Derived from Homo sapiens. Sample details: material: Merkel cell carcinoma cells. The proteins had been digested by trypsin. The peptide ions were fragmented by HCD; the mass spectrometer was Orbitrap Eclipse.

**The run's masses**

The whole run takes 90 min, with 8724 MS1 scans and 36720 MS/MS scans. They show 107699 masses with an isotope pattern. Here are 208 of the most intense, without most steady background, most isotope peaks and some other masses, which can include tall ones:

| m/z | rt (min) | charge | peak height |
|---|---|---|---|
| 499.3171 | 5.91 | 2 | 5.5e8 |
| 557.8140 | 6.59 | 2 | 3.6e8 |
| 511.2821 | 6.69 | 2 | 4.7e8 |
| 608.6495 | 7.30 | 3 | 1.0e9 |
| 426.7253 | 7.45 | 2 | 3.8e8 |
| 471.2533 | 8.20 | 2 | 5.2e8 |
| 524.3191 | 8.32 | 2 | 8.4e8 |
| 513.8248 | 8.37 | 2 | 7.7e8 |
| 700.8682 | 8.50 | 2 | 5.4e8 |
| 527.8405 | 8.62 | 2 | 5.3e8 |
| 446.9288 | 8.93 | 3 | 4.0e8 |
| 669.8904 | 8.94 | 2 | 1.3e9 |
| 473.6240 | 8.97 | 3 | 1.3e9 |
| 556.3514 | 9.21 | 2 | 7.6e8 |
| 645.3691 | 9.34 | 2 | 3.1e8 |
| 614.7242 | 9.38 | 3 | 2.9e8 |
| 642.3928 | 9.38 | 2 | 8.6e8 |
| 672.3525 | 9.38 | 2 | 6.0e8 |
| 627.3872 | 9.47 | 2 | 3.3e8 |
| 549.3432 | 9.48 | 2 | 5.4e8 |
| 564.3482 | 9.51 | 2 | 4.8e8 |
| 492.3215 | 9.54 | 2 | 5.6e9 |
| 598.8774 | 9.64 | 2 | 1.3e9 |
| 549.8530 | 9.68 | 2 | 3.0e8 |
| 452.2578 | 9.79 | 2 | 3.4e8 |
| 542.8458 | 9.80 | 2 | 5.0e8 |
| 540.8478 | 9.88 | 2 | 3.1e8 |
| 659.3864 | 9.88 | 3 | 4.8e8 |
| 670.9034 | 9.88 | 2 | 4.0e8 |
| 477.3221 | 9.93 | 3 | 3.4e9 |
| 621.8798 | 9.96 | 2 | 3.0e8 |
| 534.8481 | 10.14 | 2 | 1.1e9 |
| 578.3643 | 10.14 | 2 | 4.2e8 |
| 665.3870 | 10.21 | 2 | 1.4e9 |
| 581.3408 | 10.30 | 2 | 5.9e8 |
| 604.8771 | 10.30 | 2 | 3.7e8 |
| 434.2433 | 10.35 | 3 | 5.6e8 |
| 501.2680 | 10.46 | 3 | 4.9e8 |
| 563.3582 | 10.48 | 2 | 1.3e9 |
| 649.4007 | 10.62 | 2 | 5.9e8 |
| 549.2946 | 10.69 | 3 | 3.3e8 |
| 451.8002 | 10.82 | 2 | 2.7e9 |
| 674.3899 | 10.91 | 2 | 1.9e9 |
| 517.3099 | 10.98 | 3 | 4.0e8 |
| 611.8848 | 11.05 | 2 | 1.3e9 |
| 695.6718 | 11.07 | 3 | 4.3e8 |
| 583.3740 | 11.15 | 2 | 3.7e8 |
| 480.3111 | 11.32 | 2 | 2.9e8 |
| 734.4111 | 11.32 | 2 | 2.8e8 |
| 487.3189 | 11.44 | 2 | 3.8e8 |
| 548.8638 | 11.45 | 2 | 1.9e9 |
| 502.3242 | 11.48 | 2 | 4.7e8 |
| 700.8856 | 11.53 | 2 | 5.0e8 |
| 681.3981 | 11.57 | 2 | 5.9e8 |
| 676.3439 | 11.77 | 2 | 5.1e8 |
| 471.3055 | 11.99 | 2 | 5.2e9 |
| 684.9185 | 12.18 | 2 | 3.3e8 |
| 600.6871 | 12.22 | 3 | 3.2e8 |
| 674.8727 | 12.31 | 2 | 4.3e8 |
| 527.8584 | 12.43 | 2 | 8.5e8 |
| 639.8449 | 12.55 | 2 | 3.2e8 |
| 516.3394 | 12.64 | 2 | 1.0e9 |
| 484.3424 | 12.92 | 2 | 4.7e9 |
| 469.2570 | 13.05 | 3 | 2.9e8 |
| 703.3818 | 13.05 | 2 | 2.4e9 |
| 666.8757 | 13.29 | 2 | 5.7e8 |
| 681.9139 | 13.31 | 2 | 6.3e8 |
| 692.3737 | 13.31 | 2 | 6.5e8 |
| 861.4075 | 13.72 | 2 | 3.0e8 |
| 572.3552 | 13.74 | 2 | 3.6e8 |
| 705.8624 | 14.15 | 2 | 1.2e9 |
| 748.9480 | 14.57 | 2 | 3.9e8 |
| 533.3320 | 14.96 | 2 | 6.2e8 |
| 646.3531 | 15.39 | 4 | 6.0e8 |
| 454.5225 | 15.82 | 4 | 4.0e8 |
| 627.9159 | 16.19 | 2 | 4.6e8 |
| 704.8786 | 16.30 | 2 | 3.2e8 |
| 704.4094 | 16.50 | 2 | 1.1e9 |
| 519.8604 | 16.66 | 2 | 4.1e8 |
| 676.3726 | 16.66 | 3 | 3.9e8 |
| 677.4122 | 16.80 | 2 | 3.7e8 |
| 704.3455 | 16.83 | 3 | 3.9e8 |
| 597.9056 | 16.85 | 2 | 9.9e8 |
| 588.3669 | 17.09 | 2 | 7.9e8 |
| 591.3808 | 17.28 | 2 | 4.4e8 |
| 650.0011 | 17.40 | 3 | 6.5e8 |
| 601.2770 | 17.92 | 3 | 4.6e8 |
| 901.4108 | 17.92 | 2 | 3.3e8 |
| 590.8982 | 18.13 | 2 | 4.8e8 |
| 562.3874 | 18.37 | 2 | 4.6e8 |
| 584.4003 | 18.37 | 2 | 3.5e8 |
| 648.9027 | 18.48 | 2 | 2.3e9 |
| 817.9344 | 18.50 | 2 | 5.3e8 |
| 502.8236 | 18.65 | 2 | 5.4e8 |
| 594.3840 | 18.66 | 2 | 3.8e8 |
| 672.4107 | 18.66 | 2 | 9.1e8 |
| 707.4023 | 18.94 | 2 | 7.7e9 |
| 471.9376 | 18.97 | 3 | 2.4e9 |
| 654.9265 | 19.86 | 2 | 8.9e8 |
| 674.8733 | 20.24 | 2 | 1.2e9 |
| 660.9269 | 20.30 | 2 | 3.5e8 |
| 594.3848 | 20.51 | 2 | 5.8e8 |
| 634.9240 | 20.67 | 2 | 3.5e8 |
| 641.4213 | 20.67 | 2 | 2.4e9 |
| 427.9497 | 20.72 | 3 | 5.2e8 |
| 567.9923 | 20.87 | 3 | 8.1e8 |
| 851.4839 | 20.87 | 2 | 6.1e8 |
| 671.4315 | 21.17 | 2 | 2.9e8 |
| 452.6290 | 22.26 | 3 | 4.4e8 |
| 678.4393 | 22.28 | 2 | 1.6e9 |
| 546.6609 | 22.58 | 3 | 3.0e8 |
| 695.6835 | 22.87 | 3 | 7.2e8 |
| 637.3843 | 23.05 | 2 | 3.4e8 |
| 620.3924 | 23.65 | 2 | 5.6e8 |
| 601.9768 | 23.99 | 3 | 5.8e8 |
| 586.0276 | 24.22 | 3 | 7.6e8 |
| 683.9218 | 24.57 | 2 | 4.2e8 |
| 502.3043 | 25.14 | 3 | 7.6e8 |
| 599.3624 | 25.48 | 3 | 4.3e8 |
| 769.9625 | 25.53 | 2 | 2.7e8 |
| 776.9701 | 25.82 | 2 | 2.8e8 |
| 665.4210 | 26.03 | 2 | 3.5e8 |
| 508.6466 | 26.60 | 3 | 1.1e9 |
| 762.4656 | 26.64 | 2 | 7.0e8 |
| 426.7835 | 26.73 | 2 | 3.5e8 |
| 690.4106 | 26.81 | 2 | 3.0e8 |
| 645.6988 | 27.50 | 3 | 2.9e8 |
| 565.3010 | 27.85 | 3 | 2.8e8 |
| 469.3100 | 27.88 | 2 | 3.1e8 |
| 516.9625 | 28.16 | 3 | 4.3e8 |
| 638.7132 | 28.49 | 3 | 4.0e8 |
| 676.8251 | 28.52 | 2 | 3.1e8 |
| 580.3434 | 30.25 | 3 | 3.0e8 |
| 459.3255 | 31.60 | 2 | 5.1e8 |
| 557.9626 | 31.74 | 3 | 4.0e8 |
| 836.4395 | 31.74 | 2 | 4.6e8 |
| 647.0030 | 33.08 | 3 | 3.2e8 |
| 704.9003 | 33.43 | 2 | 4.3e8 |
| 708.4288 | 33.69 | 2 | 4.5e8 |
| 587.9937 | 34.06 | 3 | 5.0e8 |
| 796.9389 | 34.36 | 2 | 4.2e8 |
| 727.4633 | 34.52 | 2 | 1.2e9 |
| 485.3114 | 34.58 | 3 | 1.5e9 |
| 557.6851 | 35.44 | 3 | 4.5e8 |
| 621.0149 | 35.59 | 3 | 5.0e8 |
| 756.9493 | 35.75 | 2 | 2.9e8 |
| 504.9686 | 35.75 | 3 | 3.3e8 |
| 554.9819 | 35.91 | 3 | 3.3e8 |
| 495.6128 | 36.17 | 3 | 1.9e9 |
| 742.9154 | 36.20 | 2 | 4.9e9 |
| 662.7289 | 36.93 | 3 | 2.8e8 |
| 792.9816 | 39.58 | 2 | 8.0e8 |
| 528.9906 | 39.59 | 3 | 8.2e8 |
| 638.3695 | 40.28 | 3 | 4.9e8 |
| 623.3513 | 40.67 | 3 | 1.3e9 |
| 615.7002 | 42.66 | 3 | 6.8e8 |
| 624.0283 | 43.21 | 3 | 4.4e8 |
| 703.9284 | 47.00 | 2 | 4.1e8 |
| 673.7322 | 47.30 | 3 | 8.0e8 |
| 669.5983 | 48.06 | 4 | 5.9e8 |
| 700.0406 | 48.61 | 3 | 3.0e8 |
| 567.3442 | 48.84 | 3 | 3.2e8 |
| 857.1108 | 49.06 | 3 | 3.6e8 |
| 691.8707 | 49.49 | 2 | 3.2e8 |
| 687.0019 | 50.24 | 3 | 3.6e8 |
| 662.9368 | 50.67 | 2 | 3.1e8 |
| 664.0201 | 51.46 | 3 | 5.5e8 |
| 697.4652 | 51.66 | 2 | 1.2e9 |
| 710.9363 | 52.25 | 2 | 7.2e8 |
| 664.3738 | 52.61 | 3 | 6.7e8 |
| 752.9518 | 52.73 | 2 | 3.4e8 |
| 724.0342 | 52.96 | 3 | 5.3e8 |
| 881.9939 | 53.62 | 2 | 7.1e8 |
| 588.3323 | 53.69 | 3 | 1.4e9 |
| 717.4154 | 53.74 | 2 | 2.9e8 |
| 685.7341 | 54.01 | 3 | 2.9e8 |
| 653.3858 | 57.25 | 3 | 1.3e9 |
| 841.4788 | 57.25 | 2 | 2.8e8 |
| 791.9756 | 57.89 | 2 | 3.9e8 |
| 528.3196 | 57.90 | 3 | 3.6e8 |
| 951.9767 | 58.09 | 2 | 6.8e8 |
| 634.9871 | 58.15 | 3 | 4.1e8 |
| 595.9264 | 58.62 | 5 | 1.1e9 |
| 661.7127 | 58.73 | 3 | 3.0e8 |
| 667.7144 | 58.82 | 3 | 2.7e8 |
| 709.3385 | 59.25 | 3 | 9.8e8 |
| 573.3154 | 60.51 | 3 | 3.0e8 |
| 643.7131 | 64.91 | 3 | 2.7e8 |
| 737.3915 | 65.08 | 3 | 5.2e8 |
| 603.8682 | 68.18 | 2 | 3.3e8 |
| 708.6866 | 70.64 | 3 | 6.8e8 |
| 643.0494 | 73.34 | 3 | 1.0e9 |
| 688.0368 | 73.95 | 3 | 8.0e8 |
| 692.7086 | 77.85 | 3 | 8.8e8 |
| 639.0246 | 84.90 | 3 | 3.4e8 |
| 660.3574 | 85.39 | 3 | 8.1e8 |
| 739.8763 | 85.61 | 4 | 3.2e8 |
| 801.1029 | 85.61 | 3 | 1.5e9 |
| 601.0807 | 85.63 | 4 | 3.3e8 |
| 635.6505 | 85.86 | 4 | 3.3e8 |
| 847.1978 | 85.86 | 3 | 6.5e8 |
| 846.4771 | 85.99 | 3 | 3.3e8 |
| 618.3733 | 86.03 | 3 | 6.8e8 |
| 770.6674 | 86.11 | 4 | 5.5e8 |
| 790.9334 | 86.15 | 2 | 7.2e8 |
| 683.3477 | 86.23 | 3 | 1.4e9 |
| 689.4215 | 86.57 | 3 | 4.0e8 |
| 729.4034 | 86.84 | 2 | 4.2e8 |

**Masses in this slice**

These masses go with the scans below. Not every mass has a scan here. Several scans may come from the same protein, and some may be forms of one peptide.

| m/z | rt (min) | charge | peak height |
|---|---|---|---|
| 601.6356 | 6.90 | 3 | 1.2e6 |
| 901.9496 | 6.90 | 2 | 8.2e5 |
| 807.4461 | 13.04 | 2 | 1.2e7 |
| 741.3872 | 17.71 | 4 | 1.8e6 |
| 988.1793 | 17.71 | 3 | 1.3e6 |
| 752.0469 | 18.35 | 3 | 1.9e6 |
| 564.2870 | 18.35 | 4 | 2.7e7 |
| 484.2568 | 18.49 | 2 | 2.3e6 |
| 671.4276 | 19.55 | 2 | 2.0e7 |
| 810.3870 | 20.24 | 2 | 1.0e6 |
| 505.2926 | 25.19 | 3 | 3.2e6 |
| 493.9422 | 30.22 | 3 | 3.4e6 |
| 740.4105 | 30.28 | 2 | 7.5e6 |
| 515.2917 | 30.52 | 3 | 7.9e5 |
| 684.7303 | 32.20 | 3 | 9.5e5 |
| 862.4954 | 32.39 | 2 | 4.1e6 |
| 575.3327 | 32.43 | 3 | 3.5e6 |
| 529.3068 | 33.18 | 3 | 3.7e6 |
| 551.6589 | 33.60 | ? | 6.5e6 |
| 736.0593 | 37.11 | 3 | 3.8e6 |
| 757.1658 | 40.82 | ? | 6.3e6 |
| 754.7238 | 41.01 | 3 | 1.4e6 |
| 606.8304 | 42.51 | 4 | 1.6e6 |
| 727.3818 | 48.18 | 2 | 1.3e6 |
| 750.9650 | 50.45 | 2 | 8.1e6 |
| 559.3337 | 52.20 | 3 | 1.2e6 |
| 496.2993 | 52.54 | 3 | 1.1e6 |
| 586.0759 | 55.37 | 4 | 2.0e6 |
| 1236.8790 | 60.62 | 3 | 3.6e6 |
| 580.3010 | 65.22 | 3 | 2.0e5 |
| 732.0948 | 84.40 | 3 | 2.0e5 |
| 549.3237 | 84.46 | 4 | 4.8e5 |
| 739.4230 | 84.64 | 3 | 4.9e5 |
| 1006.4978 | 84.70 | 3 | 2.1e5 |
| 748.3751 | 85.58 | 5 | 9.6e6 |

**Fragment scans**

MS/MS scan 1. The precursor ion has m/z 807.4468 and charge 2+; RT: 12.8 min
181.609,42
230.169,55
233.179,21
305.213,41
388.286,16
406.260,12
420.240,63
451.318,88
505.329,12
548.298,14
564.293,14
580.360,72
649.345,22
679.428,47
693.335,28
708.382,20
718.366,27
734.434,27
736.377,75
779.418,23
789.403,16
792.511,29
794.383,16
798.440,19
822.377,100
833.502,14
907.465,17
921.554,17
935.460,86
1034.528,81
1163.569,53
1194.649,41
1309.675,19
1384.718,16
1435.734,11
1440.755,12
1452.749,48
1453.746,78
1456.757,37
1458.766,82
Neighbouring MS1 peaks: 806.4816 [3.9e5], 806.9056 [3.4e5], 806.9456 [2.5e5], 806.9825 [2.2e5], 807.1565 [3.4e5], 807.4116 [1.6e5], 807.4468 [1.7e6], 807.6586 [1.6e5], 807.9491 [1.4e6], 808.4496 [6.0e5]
Labelled peaks: 451.318 = y1; 580.360 = y2; 679.428 = y3; 792.511 = y4; 921.554 = y5; 1194.649 = y8; 420.240 = b1; 564.293 = b3; 693.335 = b4; 822.377 = b5; 935.460 = b6; 1034.528 = b7; 1163.569 = b8; 794.383 = a5; 907.465 = a6; 798.440 = prec-H2O^2; 305.213 = cleaved tag
Best hit: [TMTpro]-N[Deamidated]GSEELVEK[TMTpro] (0.99)
From: Integrin-linked kinase-associated serine/threonine phosphatase 2C (ILKAP, Q9H0C8)

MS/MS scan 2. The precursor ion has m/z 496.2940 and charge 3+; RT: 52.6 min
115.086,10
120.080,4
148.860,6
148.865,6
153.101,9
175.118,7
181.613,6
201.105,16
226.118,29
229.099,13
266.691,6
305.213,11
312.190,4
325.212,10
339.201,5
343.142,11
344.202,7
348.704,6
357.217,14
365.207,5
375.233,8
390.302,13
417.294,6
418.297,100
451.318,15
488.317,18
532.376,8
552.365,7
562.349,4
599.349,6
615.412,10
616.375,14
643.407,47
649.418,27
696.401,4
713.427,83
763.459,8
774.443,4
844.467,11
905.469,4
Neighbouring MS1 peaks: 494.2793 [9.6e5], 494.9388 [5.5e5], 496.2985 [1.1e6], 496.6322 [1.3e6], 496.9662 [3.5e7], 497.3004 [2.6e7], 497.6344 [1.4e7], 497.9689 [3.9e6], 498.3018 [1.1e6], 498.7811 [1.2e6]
Labelled peaks: 175.118 = y1; 375.233 = y3; 488.317 = y4; 616.375 = y5; 713.427 = y6; 357.217 = y6^2; 844.467 = y7; 418.297 = b1; 643.407 = b3; 774.443 = b4; 599.349 = y5-NH3; 696.401 = y6-NH3; 348.704 = y6-NH3^2; 390.302 = a1; 615.412 = a3; 201.105 = internal MP-CO; 226.118 = internal PQ; 229.099 = internal MP; 339.201 = internal PQL; 305.213 = cleaved tag
Best hit: [TMTpro]-LPQMPQLSIR (0.99)
From: BRCA2-interacting transcriptional repressor EMSY (EMSY, Q7Z589)

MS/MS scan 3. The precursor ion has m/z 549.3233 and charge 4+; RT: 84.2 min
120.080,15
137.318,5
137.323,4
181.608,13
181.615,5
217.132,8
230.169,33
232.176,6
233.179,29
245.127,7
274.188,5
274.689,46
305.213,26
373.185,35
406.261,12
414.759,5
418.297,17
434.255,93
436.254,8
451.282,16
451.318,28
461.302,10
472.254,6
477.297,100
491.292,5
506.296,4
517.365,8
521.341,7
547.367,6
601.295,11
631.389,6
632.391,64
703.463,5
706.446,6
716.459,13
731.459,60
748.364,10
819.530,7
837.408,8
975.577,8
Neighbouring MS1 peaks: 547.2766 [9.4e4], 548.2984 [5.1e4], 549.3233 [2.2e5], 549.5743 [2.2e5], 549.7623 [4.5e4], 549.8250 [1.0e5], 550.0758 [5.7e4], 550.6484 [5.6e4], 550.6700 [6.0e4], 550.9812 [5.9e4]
Labelled peaks: 451.318 = y1; 274.689 = y2^2; 716.459 = y4; 418.297 = b1; 517.365 = b2; 632.391 = b3; 731.459 = b4; 975.577 = b6; 703.463 = a4; 373.185 = internal PFQ; 472.254 = internal VPFQ; 601.295 = internal PFQVE; 748.364 = internal PFQVEF; 120.080 = immonium F; 305.213 = cleaved tag
Best hit: [TMTpro]-LVDVPFQVEFPAPK[TMTpro] (0.99)
From: Amyloid beta precursor protein binding family B member 1 (APBB1, O00213)

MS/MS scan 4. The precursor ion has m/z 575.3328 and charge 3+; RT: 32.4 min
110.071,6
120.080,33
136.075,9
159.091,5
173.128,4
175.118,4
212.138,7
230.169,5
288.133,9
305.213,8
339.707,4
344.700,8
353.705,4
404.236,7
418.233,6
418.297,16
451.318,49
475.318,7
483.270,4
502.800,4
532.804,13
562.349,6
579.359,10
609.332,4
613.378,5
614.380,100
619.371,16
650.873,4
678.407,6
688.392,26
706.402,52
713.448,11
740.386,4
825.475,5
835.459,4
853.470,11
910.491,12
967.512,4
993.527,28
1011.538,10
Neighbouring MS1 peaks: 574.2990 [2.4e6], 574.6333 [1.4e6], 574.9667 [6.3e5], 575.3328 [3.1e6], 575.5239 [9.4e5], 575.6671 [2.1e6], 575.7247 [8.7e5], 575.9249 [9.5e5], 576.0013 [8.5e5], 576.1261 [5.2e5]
Labelled peaks: 451.318 = y1; 614.380 = y2; 713.448 = y3; 418.297 = b1; 475.318 = b2; 562.349 = b3; 619.371 = b4; 706.402 = b5; 853.470 = b6; 910.491 = b7; 1011.538 = b8; 688.392 = b5-H2O; 835.459 = b6-H2O; 993.527 = b8-H2O; 678.407 = a5; 825.475 = a6; 120.080 = immonium F; 136.075 = immonium Y; 305.213 = cleaved tag
Best hit: [TMTpro]-IGSGSFGTVYK[TMTpro] (0.99)
From: RAF proto-oncogene serine/threonine-protein kinase (RAF1, P04049) (or a close relative)

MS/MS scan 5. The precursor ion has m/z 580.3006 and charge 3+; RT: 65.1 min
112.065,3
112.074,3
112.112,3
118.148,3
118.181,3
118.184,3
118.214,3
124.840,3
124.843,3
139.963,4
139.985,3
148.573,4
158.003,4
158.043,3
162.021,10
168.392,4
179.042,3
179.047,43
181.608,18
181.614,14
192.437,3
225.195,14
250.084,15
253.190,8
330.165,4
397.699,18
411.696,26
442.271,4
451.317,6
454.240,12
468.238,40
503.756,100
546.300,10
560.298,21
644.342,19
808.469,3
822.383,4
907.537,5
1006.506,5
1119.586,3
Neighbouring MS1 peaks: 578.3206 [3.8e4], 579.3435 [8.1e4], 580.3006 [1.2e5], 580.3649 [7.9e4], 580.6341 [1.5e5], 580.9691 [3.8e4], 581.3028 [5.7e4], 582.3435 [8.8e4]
Labelled peaks: 179.047 = y1; 250.084 = y2; 442.271 = b1; 330.165 = b3^2; 822.383 = b4; 411.696 = b4^2; 468.238 = b5^2; 1006.506 = b6; 503.756 = b6^2; 1119.586 = b7; 560.298 = b7^2; 644.342 = b9-H2O^2
Best hit: [TMTpro]-HC[Carbamidomethyl]GYLALVSALAC[Carbamidomethyl] (0.99)
From: ATP-dependent 6-phosphofructokinase, platelet type (PFKP, Q01813)

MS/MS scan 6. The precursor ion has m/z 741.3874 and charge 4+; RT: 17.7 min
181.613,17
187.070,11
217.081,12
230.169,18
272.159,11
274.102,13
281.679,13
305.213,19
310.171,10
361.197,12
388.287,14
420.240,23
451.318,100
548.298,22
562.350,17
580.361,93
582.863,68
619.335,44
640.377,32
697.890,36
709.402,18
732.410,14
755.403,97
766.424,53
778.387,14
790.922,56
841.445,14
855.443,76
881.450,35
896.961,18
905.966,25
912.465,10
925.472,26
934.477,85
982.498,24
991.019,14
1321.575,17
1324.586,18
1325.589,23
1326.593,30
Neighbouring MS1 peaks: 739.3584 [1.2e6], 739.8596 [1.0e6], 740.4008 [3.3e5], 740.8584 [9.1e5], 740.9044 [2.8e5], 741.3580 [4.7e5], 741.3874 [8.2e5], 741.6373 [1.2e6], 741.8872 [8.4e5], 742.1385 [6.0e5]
Labelled peaks: 451.318 = y1; 580.361 = y2; 709.402 = y3; 766.424 = y4; 881.450 = y5; 982.498 = y6; 420.240 = b1; 548.298 = b2; 619.335 = b3; 582.863 = b5^2; 640.377 = b6^2; 697.890 = b7^2; 755.403 = b8^2; 790.922 = b9^2; 855.443 = b10^2; 905.966 = b11^2; 934.477 = b12^2; 991.019 = b13^2; 562.350 = y2-H2O; 281.679 = y2-H2O^2; 896.961 = b11-H2O^2; 925.472 = b12-H2O^2; 187.070 = internal DA; 217.081 = internal TD; 272.159 = internal TGL; 274.102 = internal TDG; 778.387 = internal K[TMTpro]DDD; 305.213 = cleaved tag
Best hit: [TMTpro]-DQALK[TMTpro]DDDAETGLTDGEEK[TMTpro] (0.99)
From: Synaptotagmin-1 (SYT1, P21579)

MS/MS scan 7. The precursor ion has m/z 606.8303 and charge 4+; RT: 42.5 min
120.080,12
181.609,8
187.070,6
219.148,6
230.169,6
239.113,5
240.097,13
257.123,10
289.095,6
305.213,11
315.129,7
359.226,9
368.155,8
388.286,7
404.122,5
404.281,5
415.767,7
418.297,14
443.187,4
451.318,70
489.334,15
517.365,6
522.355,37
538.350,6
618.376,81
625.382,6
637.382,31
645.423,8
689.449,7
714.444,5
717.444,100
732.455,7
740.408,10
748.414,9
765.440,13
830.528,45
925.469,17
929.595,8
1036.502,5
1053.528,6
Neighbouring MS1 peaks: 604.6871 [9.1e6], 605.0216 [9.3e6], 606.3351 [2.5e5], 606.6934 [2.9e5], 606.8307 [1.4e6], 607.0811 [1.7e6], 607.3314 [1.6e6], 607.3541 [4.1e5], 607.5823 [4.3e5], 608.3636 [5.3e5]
Labelled peaks: 451.318 = y1; 522.355 = y2; 637.382 = y3; 765.440 = y4; 925.469 = y5; 1053.528 = y6; 418.297 = b1; 489.334 = b2; 618.376 = b3; 717.444 = b4; 830.528 = b5; 929.595 = b6; 748.414 = y4-NH3; 1036.502 = y6-NH3; 689.449 = a4; 187.070 = internal GE; 257.123 = internal QQ; 289.095 = internal QC[Carbamidomethyl]; 315.129 = internal GEQ; 404.122 = internal C[Carbamidomethyl]QD; 443.187 = internal GEQQ; 305.213 = cleaved tag
Best hit: [TMTpro]-LAEVLVGEQQQC[Carbamidomethyl]QDAK[TMTpro] (0.99)
From: HAUS augmin-like complex subunit 4 (HAUS4, Q9H6D7)
Further peaks fit a co-eluting peptide: [TMTpro]-VLQSFTVDSSK[TMTpro], charge 3, m/z 607.02; its peaks: 517.365 = b2; 538.350 = y2; 625.382 = y3; 645.423 = b3; 732.455 = b4; 740.408 = y4

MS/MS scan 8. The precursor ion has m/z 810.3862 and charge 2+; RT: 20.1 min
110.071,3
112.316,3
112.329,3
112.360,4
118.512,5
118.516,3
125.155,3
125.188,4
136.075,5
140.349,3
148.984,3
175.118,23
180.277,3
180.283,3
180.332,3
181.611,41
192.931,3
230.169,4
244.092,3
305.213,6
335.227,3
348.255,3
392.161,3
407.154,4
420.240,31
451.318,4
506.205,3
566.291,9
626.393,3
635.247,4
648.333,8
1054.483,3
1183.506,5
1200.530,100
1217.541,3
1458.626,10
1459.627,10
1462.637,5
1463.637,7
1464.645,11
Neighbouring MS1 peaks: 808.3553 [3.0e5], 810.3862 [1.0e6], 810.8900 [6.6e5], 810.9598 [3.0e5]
Labelled peaks: 175.118 = y1; 566.291 = y4; 1200.530 = y9; 420.240 = b1; 648.333 = b3; 1054.483 = b6; 1217.541 = b7; 1183.506 = y9-NH3; 244.092 = internal NE; 392.161 = internal PMY; 407.154 = internal YNE; 506.205 = internal PMYN; 635.247 = internal PMYNE; 136.075 = immonium Y; 305.213 = cleaved tag
Best hit: [TMTpro]-DPMYNEYLDR (0.98)
From: Golgi to ER traffic protein 4 homolog (GET4, Q7L5D6)

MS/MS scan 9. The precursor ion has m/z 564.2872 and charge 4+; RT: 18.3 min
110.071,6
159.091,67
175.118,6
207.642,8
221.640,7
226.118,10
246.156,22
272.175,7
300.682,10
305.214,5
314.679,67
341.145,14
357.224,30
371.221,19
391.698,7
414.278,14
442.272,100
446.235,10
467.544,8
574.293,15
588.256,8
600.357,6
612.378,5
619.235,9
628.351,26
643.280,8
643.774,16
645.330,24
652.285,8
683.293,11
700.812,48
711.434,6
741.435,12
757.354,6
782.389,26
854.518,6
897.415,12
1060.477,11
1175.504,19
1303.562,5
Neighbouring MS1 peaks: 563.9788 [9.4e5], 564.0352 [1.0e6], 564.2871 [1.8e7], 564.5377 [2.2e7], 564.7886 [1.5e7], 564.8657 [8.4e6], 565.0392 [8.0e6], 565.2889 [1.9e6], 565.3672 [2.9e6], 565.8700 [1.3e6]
Labelled peaks: 175.118 = y1; 246.156 = y2; 446.235 = y4; 574.293 = y5; 645.330 = y6; 782.389 = y7; 391.698 = y7^2; 897.415 = y8; 1060.477 = y9; 1175.504 = y10; 588.256 = y10^2; 1303.562 = y11; 652.285 = y11^2; 700.812 = y12^2; 467.544 = y12^3; 757.354 = y13^2; 442.272 = b1; 221.640 = b1^2; 628.351 = b2; 314.679 = b2^2; 741.435 = b3; 371.221 = b3^2; 854.518 = b4; 643.280 = y11-H2O^2; 643.774 = y11-NH3^2; 414.278 = a1; 600.357 = a2; 226.118 = internal PQ; 341.145 = internal PQD; 619.235 = internal PQDYD; 110.071 = immonium H; 159.091 = immonium W; 305.214 = cleaved tag
Best hit: [TMTpro]-HWILPQDYDHAQAEAR (0.99)
From: Reticulocalbin-1 (RCN1, Q15293)

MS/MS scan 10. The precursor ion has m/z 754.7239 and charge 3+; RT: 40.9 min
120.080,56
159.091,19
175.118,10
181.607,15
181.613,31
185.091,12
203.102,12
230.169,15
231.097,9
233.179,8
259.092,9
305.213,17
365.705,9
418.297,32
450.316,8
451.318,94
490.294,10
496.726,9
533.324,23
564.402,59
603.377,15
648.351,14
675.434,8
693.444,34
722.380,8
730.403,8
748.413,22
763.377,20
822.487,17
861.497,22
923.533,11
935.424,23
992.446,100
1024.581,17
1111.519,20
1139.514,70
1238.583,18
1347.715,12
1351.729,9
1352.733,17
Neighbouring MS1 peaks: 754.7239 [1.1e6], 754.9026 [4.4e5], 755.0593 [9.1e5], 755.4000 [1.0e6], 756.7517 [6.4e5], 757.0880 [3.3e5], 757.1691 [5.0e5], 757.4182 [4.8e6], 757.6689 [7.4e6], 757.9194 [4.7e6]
Labelled peaks: 451.318 = y1; 564.402 = y2; 693.444 = y3; 822.487 = y4; 923.533 = y5; 1024.581 = y6; 418.297 = b1; 533.324 = b2; 648.351 = b3; 763.377 = b4; 935.424 = b6; 992.446 = b7; 1139.514 = b8; 1238.583 = b9; 675.434 = y3-H2O; 1111.519 = a8; 185.091 = internal TT-H2O; 203.102 = internal TT; 231.097 = internal TE; 259.092 = internal EE; 120.080 = immonium F; 305.213 = cleaved tag
Best hit: [TMTpro]-IDN[Deamidated]DGDGFVTTEELK[TMTpro] (0.99)
From: Reticulocalbin-1 (RCN1, Q15293)

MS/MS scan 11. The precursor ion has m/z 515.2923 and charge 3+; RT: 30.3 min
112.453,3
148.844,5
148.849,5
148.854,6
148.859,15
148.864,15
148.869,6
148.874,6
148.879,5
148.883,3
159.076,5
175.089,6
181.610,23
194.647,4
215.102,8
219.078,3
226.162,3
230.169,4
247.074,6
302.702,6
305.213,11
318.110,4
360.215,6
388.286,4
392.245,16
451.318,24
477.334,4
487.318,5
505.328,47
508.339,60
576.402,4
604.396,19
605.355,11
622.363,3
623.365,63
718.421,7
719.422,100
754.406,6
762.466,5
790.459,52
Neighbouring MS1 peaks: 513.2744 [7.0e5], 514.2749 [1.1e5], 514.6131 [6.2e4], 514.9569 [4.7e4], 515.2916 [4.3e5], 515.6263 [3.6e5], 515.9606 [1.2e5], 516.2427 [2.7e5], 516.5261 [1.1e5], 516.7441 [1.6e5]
Labelled peaks: 451.318 = y1; 226.162 = y1^2; 505.328 = b2; 604.396 = b3; 719.422 = b4; 487.318 = b2-H2O; 477.334 = a2; 576.402 = a3; 305.213 = cleaved tag
Best hit: [TMTpro]-LSVDMENK[TMTpro] (0.85)
From: Sterile alpha motif domain-containing protein 13 (SAMD13, Q5VXD3)

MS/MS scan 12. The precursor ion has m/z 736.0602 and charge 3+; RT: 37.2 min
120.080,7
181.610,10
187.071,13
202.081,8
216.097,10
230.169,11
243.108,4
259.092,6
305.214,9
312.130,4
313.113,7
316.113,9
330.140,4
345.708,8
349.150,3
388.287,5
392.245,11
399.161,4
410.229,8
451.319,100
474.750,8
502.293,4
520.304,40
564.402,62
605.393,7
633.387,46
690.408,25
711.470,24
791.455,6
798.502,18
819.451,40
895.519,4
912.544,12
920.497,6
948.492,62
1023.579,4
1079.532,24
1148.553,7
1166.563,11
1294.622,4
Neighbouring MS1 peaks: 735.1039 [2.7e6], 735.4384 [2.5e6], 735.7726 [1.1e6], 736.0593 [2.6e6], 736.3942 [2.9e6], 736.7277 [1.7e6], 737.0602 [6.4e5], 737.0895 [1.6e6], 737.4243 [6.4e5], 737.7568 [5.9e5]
Labelled peaks: 451.319 = y1; 564.402 = y2; 711.470 = y3; 798.502 = y4; 912.544 = y5; 392.245 = b1; 520.304 = b2; 633.387 = b3; 690.408 = b4; 819.451 = b5; 948.492 = b6; 1079.532 = b7; 1166.563 = b8; 1294.622 = b9; 895.519 = y5-NH3; 1023.579 = y6-NH3; 502.293 = b2-H2O; 1148.553 = b8-H2O; 605.393 = a3; 791.455 = a5; 920.497 = a6; 187.071 = internal GE; 202.081 = internal NS; 216.097 = internal SQ; 243.108 = internal QN; 259.092 = internal EE; 312.130 = internal SQN-H2O; 316.113 = internal GEE; 330.140 = internal SQN; 349.150 = internal NSF; 120.080 = immonium F; 305.214 = cleaved tag
Best hit: [TMTpro]-SQIGEEMSQNSFIK[TMTpro] (0.99)
From: Apoptotic chromatin condensation inducer in the nucleus (ACIN1, Q9UKV3)

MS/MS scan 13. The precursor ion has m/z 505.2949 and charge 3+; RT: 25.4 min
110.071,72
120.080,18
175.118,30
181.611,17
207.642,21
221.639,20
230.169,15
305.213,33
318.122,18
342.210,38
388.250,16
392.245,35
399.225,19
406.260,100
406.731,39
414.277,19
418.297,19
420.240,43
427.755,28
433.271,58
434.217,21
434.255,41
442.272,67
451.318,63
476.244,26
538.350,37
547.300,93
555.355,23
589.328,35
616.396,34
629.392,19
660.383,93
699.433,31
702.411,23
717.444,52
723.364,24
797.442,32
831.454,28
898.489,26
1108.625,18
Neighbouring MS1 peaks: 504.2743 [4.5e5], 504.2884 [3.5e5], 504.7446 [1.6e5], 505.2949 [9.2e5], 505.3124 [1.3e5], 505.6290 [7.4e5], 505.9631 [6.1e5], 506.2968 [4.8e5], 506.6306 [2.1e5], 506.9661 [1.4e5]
Labelled peaks: 175.118 = y1; 476.244 = y4; 589.328 = y5; 702.411 = y6; 831.454 = y7; 442.272 = b1; 221.639 = b1^2; 555.355 = b2; 342.210 = b3^2; 406.731 = b4^2; 414.277 = a1; 110.071 = immonium H; 305.213 = cleaved tag
Best hit: [TMTpro]-HLQELLETAR (0.90)
From: Maestro heat-like repeat-containing protein family member 1 (MROH1, Q8NDA8)
Further peaks fit a co-eluting peptide: [TMTpro]-TPITHILVC[Carbamidomethyl]R, charge 3, m/z 505.30; its peaks: 434.217 = y3; 547.300 = y4; 616.396 = b3; 660.383 = y5; 717.444 = b4; 797.442 = y6; 898.489 = y7; 1108.625 = y9

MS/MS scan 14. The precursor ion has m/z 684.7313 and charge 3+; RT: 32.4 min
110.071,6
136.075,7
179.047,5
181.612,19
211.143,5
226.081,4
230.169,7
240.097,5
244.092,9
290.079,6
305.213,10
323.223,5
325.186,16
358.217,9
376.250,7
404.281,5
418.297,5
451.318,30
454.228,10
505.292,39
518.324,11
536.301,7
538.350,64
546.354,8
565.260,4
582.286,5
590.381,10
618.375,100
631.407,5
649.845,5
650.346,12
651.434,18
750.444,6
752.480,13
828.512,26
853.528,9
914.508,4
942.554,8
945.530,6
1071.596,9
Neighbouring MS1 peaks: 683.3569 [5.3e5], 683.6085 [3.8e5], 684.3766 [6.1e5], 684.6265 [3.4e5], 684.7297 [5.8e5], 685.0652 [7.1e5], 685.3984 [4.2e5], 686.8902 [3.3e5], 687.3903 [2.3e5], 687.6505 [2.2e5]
Labelled peaks: 451.318 = y1; 538.350 = y2; 651.434 = y3; 752.480 = y4; 853.528 = y5; 376.250 = b1; 505.292 = b2; 618.375 = b3; 828.512 = b5; 942.554 = b6; 1071.596 = b7; 590.381 = a3; 211.143 = internal IP; 226.081 = internal NE-H2O; 244.092 = internal NE; 325.186 = internal PLN; 454.228 = internal PLNE; 582.286 = internal PLNEQ; 305.213 = cleaved tag
Best hit: [TMTpro]-AEIPLNEQTTLSK[TMTpro] (0.99)
From: Putative Polycomb group protein ASXL2 (ASXL2, Q76L83)

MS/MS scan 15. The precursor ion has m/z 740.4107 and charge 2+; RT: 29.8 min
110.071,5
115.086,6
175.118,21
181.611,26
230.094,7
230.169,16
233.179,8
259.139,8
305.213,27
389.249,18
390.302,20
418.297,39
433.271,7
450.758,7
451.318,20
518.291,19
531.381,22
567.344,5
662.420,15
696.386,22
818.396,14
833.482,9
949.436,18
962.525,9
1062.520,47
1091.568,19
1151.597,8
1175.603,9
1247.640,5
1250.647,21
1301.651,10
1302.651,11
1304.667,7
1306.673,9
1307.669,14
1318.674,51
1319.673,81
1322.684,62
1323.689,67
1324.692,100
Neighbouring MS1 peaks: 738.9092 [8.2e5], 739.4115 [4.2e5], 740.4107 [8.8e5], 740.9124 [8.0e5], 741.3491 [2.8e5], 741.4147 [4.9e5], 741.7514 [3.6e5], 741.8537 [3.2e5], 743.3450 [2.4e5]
Labelled peaks: 175.118 = y1; 389.249 = y3; 518.291 = y4; 818.396 = y7; 949.436 = y8; 1062.520 = y9; 418.297 = b1; 531.381 = b2; 662.420 = b3; 833.482 = b5; 962.525 = b6; 1091.568 = b7; 259.139 = y2-NH3; 390.302 = a1; 305.213 = cleaved tag
Best hit: [TMTpro]-ILMGNEELTR (0.99)
From: THO complex subunit 1 (THOC1, Q96FV9)

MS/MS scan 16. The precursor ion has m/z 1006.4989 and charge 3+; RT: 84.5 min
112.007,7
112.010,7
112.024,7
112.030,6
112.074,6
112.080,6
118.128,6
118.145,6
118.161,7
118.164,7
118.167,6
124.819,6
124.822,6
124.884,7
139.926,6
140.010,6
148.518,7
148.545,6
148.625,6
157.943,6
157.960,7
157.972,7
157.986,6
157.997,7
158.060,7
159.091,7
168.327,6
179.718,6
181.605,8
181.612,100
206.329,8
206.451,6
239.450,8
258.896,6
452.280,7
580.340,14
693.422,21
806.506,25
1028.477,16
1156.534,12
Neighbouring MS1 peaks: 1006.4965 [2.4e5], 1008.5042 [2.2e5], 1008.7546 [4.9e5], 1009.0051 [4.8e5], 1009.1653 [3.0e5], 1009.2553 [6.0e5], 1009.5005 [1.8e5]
Labelled peaks: 1028.477 = y8; 1156.534 = y10; 452.280 = b1; 580.340 = b2; 693.422 = b3; 806.506 = b4; 159.091 = immonium W
Best hit: [TMTpro]-FQLLPPEPDDAFWGAPC[Carbamidomethyl]EQPLER selected as M+1 (0.90)
From: Transmembrane protein 198 (TMEM198, Q66K66)

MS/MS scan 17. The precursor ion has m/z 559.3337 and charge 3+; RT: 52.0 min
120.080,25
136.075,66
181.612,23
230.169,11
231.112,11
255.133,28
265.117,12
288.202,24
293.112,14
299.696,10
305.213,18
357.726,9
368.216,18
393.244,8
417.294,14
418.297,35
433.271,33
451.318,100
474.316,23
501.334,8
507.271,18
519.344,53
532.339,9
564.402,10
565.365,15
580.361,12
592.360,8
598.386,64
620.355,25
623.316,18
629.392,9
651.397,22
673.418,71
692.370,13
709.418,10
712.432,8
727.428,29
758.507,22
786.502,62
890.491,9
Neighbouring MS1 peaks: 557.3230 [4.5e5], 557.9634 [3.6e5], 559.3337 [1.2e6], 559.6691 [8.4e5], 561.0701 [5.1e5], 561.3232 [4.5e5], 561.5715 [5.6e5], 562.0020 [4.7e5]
Labelled peaks: 451.318 = y1; 598.386 = y2; 299.696 = y2^2; 727.428 = y3; 890.491 = y4; 418.297 = b1; 519.344 = b2; 673.418 = b4; 786.502 = b5; 709.418 = y3-H2O; 501.334 = b2-H2O; 758.507 = a5; 265.117 = internal YE-CO; 293.112 = internal YE; 120.080 = immonium F; 136.075 = immonium Y; 305.213 = cleaved tag
Best hit: [TMTpro]-LTPGLYEFK[TMTpro] (0.99)
From: Dyslexia-associated protein KIAA0319-like protein (KIAA0319L, Q8IZA0)

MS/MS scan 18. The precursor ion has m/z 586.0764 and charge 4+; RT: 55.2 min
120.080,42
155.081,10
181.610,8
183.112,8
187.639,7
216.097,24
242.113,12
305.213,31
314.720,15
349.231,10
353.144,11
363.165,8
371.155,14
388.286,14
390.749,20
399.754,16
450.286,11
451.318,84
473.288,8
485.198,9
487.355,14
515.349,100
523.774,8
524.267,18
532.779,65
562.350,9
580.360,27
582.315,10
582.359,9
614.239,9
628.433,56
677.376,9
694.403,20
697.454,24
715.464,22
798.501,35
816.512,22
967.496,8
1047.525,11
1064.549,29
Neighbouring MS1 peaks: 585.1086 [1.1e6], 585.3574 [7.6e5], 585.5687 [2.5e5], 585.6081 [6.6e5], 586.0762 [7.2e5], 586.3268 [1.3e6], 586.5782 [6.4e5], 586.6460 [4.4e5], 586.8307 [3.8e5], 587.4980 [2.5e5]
Labelled peaks: 451.318 = y1; 580.360 = y2; 694.403 = y3; 967.496 = y6; 1064.549 = y7; 532.779 = y7^2; 582.315 = y8^2; 515.349 = b2; 628.433 = b3; 715.464 = b4; 816.512 = b5; 562.350 = y2-H2O; 677.376 = y3-NH3; 1047.525 = y7-NH3; 523.774 = y7-H2O^2; 524.267 = y7-NH3^2; 697.454 = b4-H2O; 798.501 = b5-H2O; 487.355 = a2; 155.081 = internal PG; 216.097 = internal SQ; 242.113 = internal PGS; 363.165 = internal FSQ; 371.155 = internal PGSE; 485.198 = internal PGSEN; 614.239 = internal PGSENE; 120.080 = immonium F; 305.213 = cleaved tag
Best hit: [TMTpro]-PLLSTFSQVPGSENEK[TMTpro] (0.99)
From: THO complex subunit 1 (THOC1, Q96FV9)

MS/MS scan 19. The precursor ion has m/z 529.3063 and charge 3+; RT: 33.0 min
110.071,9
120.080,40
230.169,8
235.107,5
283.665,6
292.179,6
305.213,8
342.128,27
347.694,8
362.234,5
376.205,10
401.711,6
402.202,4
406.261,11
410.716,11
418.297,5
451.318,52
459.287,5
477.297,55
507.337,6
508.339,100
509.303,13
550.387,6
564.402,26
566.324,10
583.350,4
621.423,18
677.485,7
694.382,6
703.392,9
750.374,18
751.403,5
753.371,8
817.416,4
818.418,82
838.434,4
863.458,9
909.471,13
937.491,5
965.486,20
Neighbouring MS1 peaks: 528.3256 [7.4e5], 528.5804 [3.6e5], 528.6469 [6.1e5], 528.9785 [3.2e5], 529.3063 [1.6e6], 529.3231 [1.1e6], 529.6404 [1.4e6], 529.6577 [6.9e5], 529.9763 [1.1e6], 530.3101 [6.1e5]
Labelled peaks: 451.318 = y1; 508.339 = y2; 621.423 = y3; 406.261 = b1; 477.297 = b2; 703.392 = b4; 818.418 = b5; 965.486 = b6; 459.287 = b2-H2O; 937.491 = a6; 342.128 = internal PED; 120.080 = immonium F; 305.213 = cleaved tag
Best hit: [TMTpro]-TAPEDFLGK[TMTpro] (0.99)
From: THO complex subunit 1 (THOC1, Q96FV9)
Further peaks fit a co-eluting peptide: [TMTpro]-GFGQGSALLK[TMTpro], charge 3, m/z 529.32; its peaks: 509.303 = b2; 564.402 = y2; 566.324 = b3; 677.485 = y3; 694.382 = b4; 751.403 = b5; 838.434 = b6; 909.471 = b7

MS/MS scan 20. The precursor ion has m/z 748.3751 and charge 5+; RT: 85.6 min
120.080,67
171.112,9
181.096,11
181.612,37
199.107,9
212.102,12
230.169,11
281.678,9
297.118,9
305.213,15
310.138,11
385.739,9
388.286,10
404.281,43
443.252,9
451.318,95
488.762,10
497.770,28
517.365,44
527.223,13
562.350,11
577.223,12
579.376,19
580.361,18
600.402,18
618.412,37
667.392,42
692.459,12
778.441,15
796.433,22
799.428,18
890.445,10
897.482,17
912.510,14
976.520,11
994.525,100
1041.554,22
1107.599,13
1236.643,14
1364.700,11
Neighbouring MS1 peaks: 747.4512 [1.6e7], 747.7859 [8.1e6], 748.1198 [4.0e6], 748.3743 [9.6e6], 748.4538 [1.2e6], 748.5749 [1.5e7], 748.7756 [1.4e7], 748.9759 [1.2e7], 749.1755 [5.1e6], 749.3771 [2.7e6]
Labelled peaks: 451.318 = y1; 580.361 = y2; 667.392 = y3; 796.433 = y4; 897.482 = y5; 497.770 = y6^2; 404.281 = b1; 517.365 = b2; 618.412 = b3; 778.441 = b4; 994.525 = b6; 1107.599 = b7; 1236.643 = b8; 1364.700 = b9; 562.350 = y2-H2O; 281.678 = y2-H2O^2; 488.762 = y6-H2O^2; 600.402 = b3-H2O; 171.112 = internal PT-CO; 181.096 = internal PT-H2O; 199.107 = internal PT; 212.102 = internal PN; 120.080 = immonium F; 305.213 = cleaved tag
Best hit: [TMTpro]-VLTC[Carbamidomethyl]TDLEQGPNFFLDFENAQPTESEK[TMTpro] (0.99)
From: CYFIP-related Rac1 interactor B (CYRIB, Q9NUQ9)

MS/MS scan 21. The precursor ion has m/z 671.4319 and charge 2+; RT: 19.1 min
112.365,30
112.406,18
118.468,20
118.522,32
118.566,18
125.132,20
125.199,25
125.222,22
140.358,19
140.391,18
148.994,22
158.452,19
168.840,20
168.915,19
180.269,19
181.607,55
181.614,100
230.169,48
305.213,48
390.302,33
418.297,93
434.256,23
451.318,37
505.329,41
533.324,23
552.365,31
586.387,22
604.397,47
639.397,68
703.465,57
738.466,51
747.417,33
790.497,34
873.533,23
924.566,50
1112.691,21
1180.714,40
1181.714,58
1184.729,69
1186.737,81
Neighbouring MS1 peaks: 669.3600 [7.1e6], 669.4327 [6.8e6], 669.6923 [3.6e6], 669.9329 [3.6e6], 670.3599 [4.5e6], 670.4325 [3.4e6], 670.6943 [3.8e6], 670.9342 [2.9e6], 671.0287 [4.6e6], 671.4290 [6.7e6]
Labelled peaks: 451.318 = y1; 552.365 = y2; 639.397 = y3; 738.466 = y4; 924.566 = y6; 418.297 = b1; 505.329 = b2; 604.397 = b3; 703.465 = b4; 790.497 = b5; 586.387 = b3-H2O; 873.533 = b6-H2O; 390.302 = a1; 305.213 = cleaved tag
Best hit: [TMTpro]-ISVVSTK[TMTpro] (0.99)
From: a variant or close relative of Apoptotic chromatin condensation inducer in the nucleus (ACIN1, Q9UKV3)

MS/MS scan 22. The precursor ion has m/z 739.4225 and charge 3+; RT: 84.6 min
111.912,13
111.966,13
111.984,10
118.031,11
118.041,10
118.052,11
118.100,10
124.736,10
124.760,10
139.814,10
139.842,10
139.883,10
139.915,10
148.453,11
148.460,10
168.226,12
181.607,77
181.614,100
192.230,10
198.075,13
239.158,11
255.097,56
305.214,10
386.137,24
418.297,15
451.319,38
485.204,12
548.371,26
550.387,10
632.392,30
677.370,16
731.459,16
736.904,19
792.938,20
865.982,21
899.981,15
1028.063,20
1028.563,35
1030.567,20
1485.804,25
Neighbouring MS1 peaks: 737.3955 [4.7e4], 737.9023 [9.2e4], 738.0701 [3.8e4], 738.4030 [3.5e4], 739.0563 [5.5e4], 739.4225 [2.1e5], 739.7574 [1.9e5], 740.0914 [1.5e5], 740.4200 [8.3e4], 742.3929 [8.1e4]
Labelled peaks: 451.319 = y1; 548.371 = y2; 1485.804 = y10; 792.938 = y11^2; 899.981 = y13^2; 418.297 = b1; 632.392 = b3; 731.459 = b4; 305.214 = cleaved tag
Best hit: [TMTpro]-LVDVPFQVEFPAPK[TMTpro] + a sodium ion in place of a proton (+21.982 Da) (site open) (0.40)
From: Amyloid beta precursor protein binding family B member 1 (APBB1, O00213), if the peptide is right

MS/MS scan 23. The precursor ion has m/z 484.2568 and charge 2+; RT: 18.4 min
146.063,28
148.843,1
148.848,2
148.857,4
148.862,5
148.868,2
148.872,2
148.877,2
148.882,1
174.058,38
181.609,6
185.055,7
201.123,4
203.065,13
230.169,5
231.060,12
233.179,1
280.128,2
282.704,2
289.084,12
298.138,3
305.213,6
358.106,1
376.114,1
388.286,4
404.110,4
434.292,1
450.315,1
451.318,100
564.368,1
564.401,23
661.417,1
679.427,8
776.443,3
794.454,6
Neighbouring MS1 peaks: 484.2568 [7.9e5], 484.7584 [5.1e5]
Labelled peaks: -
Best hit: no confident match

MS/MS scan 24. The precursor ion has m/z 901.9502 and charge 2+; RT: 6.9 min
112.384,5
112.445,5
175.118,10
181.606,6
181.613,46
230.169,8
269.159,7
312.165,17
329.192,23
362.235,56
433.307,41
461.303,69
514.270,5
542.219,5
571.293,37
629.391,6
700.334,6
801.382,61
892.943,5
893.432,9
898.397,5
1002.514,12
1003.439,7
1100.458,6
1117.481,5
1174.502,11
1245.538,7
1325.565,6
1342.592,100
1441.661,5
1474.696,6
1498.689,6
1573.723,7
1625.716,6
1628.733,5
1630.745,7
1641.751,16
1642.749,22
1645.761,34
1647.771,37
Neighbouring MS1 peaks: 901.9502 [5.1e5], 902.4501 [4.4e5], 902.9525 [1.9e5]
Labelled peaks: 175.118 = y1; 329.192 = y3; 514.270 = y5; 571.293 = y6; 700.334 = y7; 801.382 = y8; 1003.439 = y10; 1117.481 = y11; 1174.502 = y12; 1245.538 = y13; 1342.592 = y14; 1441.661 = y15; 362.235 = b1; 461.303 = b2; 629.391 = b4; 1002.514 = b8; 1474.696 = b13; 312.165 = y3-NH3; 898.397 = y9-H2O; 1100.458 = y11-NH3; 1325.565 = y14-NH3; 433.307 = a2; 892.943 = prec-H2O^2; 893.432 = prec-NH3^2; 542.219 = internal PAGNSD
Best hit: [TMTpro]-GVPAGNSDTEGGQPGR (0.99)
From: Apoptotic chromatin condensation inducer in the nucleus (ACIN1, Q9UKV3)

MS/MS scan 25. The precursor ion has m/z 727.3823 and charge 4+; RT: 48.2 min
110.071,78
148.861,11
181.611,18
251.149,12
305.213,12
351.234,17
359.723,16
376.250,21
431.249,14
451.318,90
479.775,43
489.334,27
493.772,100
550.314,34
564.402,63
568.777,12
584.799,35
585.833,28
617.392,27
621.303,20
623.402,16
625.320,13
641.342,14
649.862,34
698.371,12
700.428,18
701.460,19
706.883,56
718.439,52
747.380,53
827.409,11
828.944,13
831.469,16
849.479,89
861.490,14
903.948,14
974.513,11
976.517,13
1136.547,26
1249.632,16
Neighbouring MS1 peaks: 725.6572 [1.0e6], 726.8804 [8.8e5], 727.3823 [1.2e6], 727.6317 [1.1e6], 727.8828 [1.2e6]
Labelled peaks: -
Best hit: no reliable match

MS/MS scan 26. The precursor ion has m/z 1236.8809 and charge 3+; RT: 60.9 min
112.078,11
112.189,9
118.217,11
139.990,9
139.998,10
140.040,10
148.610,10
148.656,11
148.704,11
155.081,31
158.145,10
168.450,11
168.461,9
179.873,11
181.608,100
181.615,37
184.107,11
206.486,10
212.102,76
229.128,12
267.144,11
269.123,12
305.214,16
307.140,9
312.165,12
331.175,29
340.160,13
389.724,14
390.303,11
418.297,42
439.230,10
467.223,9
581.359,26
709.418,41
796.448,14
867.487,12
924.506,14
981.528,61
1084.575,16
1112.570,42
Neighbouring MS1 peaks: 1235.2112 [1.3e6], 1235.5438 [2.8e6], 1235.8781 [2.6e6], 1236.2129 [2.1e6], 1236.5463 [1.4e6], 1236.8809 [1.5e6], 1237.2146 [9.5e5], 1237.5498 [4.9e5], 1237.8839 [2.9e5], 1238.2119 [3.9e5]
Labelled peaks: -
Best hit: no reliable match

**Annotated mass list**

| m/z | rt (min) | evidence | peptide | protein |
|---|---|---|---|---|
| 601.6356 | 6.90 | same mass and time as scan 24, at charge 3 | [TMTpro]-GVPAGNSDTEGGQPGR | ACIN1 |
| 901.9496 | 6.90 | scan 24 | [TMTpro]-GVPAGNSDTEGGQPGR | ACIN1 |
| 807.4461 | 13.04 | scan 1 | [TMTpro]-N[Deamidated]GSEELVEK[TMTpro] | ILKAP |
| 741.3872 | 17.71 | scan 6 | [TMTpro]-DQALK[TMTpro]DDDAETGLTDGEEK[TMTpro] | SYT1 |
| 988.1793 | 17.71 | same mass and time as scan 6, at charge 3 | [TMTpro]-DQALK[TMTpro]DDDAETGLTDGEEK[TMTpro] | SYT1 |
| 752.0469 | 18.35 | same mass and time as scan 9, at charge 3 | [TMTpro]-HWILPQDYDHAQAEAR | RCN1 |
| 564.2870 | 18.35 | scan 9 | [TMTpro]-HWILPQDYDHAQAEAR | RCN1 |
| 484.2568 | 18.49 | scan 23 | unknown | - |
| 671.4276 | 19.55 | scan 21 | [TMTpro]-ISVVSTK[TMTpro] | a variant or close relative of ACIN1 |
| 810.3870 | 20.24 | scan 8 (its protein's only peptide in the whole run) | [TMTpro]-DPMYNEYLDR | GET4 (rests on one peptide) |
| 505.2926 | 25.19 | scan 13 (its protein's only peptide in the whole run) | [TMTpro]-HLQELLETAR | MROH1 (rests on one peptide) |
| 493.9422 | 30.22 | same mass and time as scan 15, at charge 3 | [TMTpro]-ILMGNEELTR | THOC1 |
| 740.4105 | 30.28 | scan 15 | [TMTpro]-ILMGNEELTR | THOC1 |
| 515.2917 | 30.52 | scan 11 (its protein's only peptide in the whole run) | [TMTpro]-LSVDMENK[TMTpro] | SAMD13 (rests on one peptide) |
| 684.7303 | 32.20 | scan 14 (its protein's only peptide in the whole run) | [TMTpro]-AEIPLNEQTTLSK[TMTpro] | ASXL2 (rests on one peptide) |
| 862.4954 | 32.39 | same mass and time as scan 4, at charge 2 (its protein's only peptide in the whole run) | [TMTpro]-IGSGSFGTVYK[TMTpro] | RAF1 (or a close relative) (rests on one peptide) |
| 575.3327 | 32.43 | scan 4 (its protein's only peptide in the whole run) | [TMTpro]-IGSGSFGTVYK[TMTpro] | RAF1 (or a close relative) (rests on one peptide) |
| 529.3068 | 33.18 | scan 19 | [TMTpro]-TAPEDFLGK[TMTpro] | THOC1 |
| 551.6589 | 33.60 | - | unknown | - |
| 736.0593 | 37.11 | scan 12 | [TMTpro]-SQIGEEMSQNSFIK[TMTpro] | ACIN1 |
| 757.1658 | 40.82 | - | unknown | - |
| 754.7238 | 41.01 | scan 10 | [TMTpro]-IDN[Deamidated]DGDGFVTTEELK[TMTpro] | RCN1 |
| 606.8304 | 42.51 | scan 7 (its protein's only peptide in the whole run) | [TMTpro]-LAEVLVGEQQQC[Carbamidomethyl]QDAK[TMTpro] | HAUS4 (rests on one peptide) |
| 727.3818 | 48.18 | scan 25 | unknown | - |
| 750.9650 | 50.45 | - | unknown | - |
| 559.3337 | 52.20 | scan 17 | [TMTpro]-LTPGLYEFK[TMTpro] | KIAA0319L |
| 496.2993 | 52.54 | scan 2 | [TMTpro]-LPQMPQLSIR | EMSY |
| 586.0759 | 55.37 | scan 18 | [TMTpro]-PLLSTFSQVPGSENEK[TMTpro] | THOC1 |
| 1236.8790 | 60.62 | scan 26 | unknown | - |
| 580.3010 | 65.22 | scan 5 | [TMTpro]-HC[Carbamidomethyl]GYLALVSALAC[Carbamidomethyl] | PFKP |
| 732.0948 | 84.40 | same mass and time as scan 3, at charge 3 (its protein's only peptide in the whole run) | [TMTpro]-LVDVPFQVEFPAPK[TMTpro] | APBB1 (rests on one peptide) |
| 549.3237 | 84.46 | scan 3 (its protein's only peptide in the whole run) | [TMTpro]-LVDVPFQVEFPAPK[TMTpro] | APBB1 (rests on one peptide) |
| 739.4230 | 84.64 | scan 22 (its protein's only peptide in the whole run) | [TMTpro]-LVDVPFQVEFPAPK[TMTpro], carrying a sodium ion in place of a proton (+21.982 Da) at an undetermined site (only a guess) | APBB1, if the peptide is right (rests on one peptide) |
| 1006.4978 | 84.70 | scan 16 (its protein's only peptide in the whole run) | [TMTpro]-FQLLPPEPDDAFWGAPC[Carbamidomethyl]EQPLER selected as M+1 | TMEM198 (rests on one peptide) |
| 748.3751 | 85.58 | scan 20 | [TMTpro]-VLTC[Carbamidomethyl]TDLEQGPNFFLDFENAQPTESEK[TMTpro] | CYRIB |

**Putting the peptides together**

- Scans 9 and 10: 2 peptides of Reticulocalbin-1 (RCN1, Q15293). These scans cover residues 91-105 and 271-286 of its 331 residues.
- Scans 12, 21 and 24: 3 peptides of Apoptotic chromatin condensation inducer in the nucleus (ACIN1, Q9UKV3) or of its close relatives.
- Scans 15, 18 and 19: 3 peptides of THO complex subunit 1 (THOC1, Q96FV9). These scans cover residues 32-47, 417-425 and 431-440 of its 657 residues.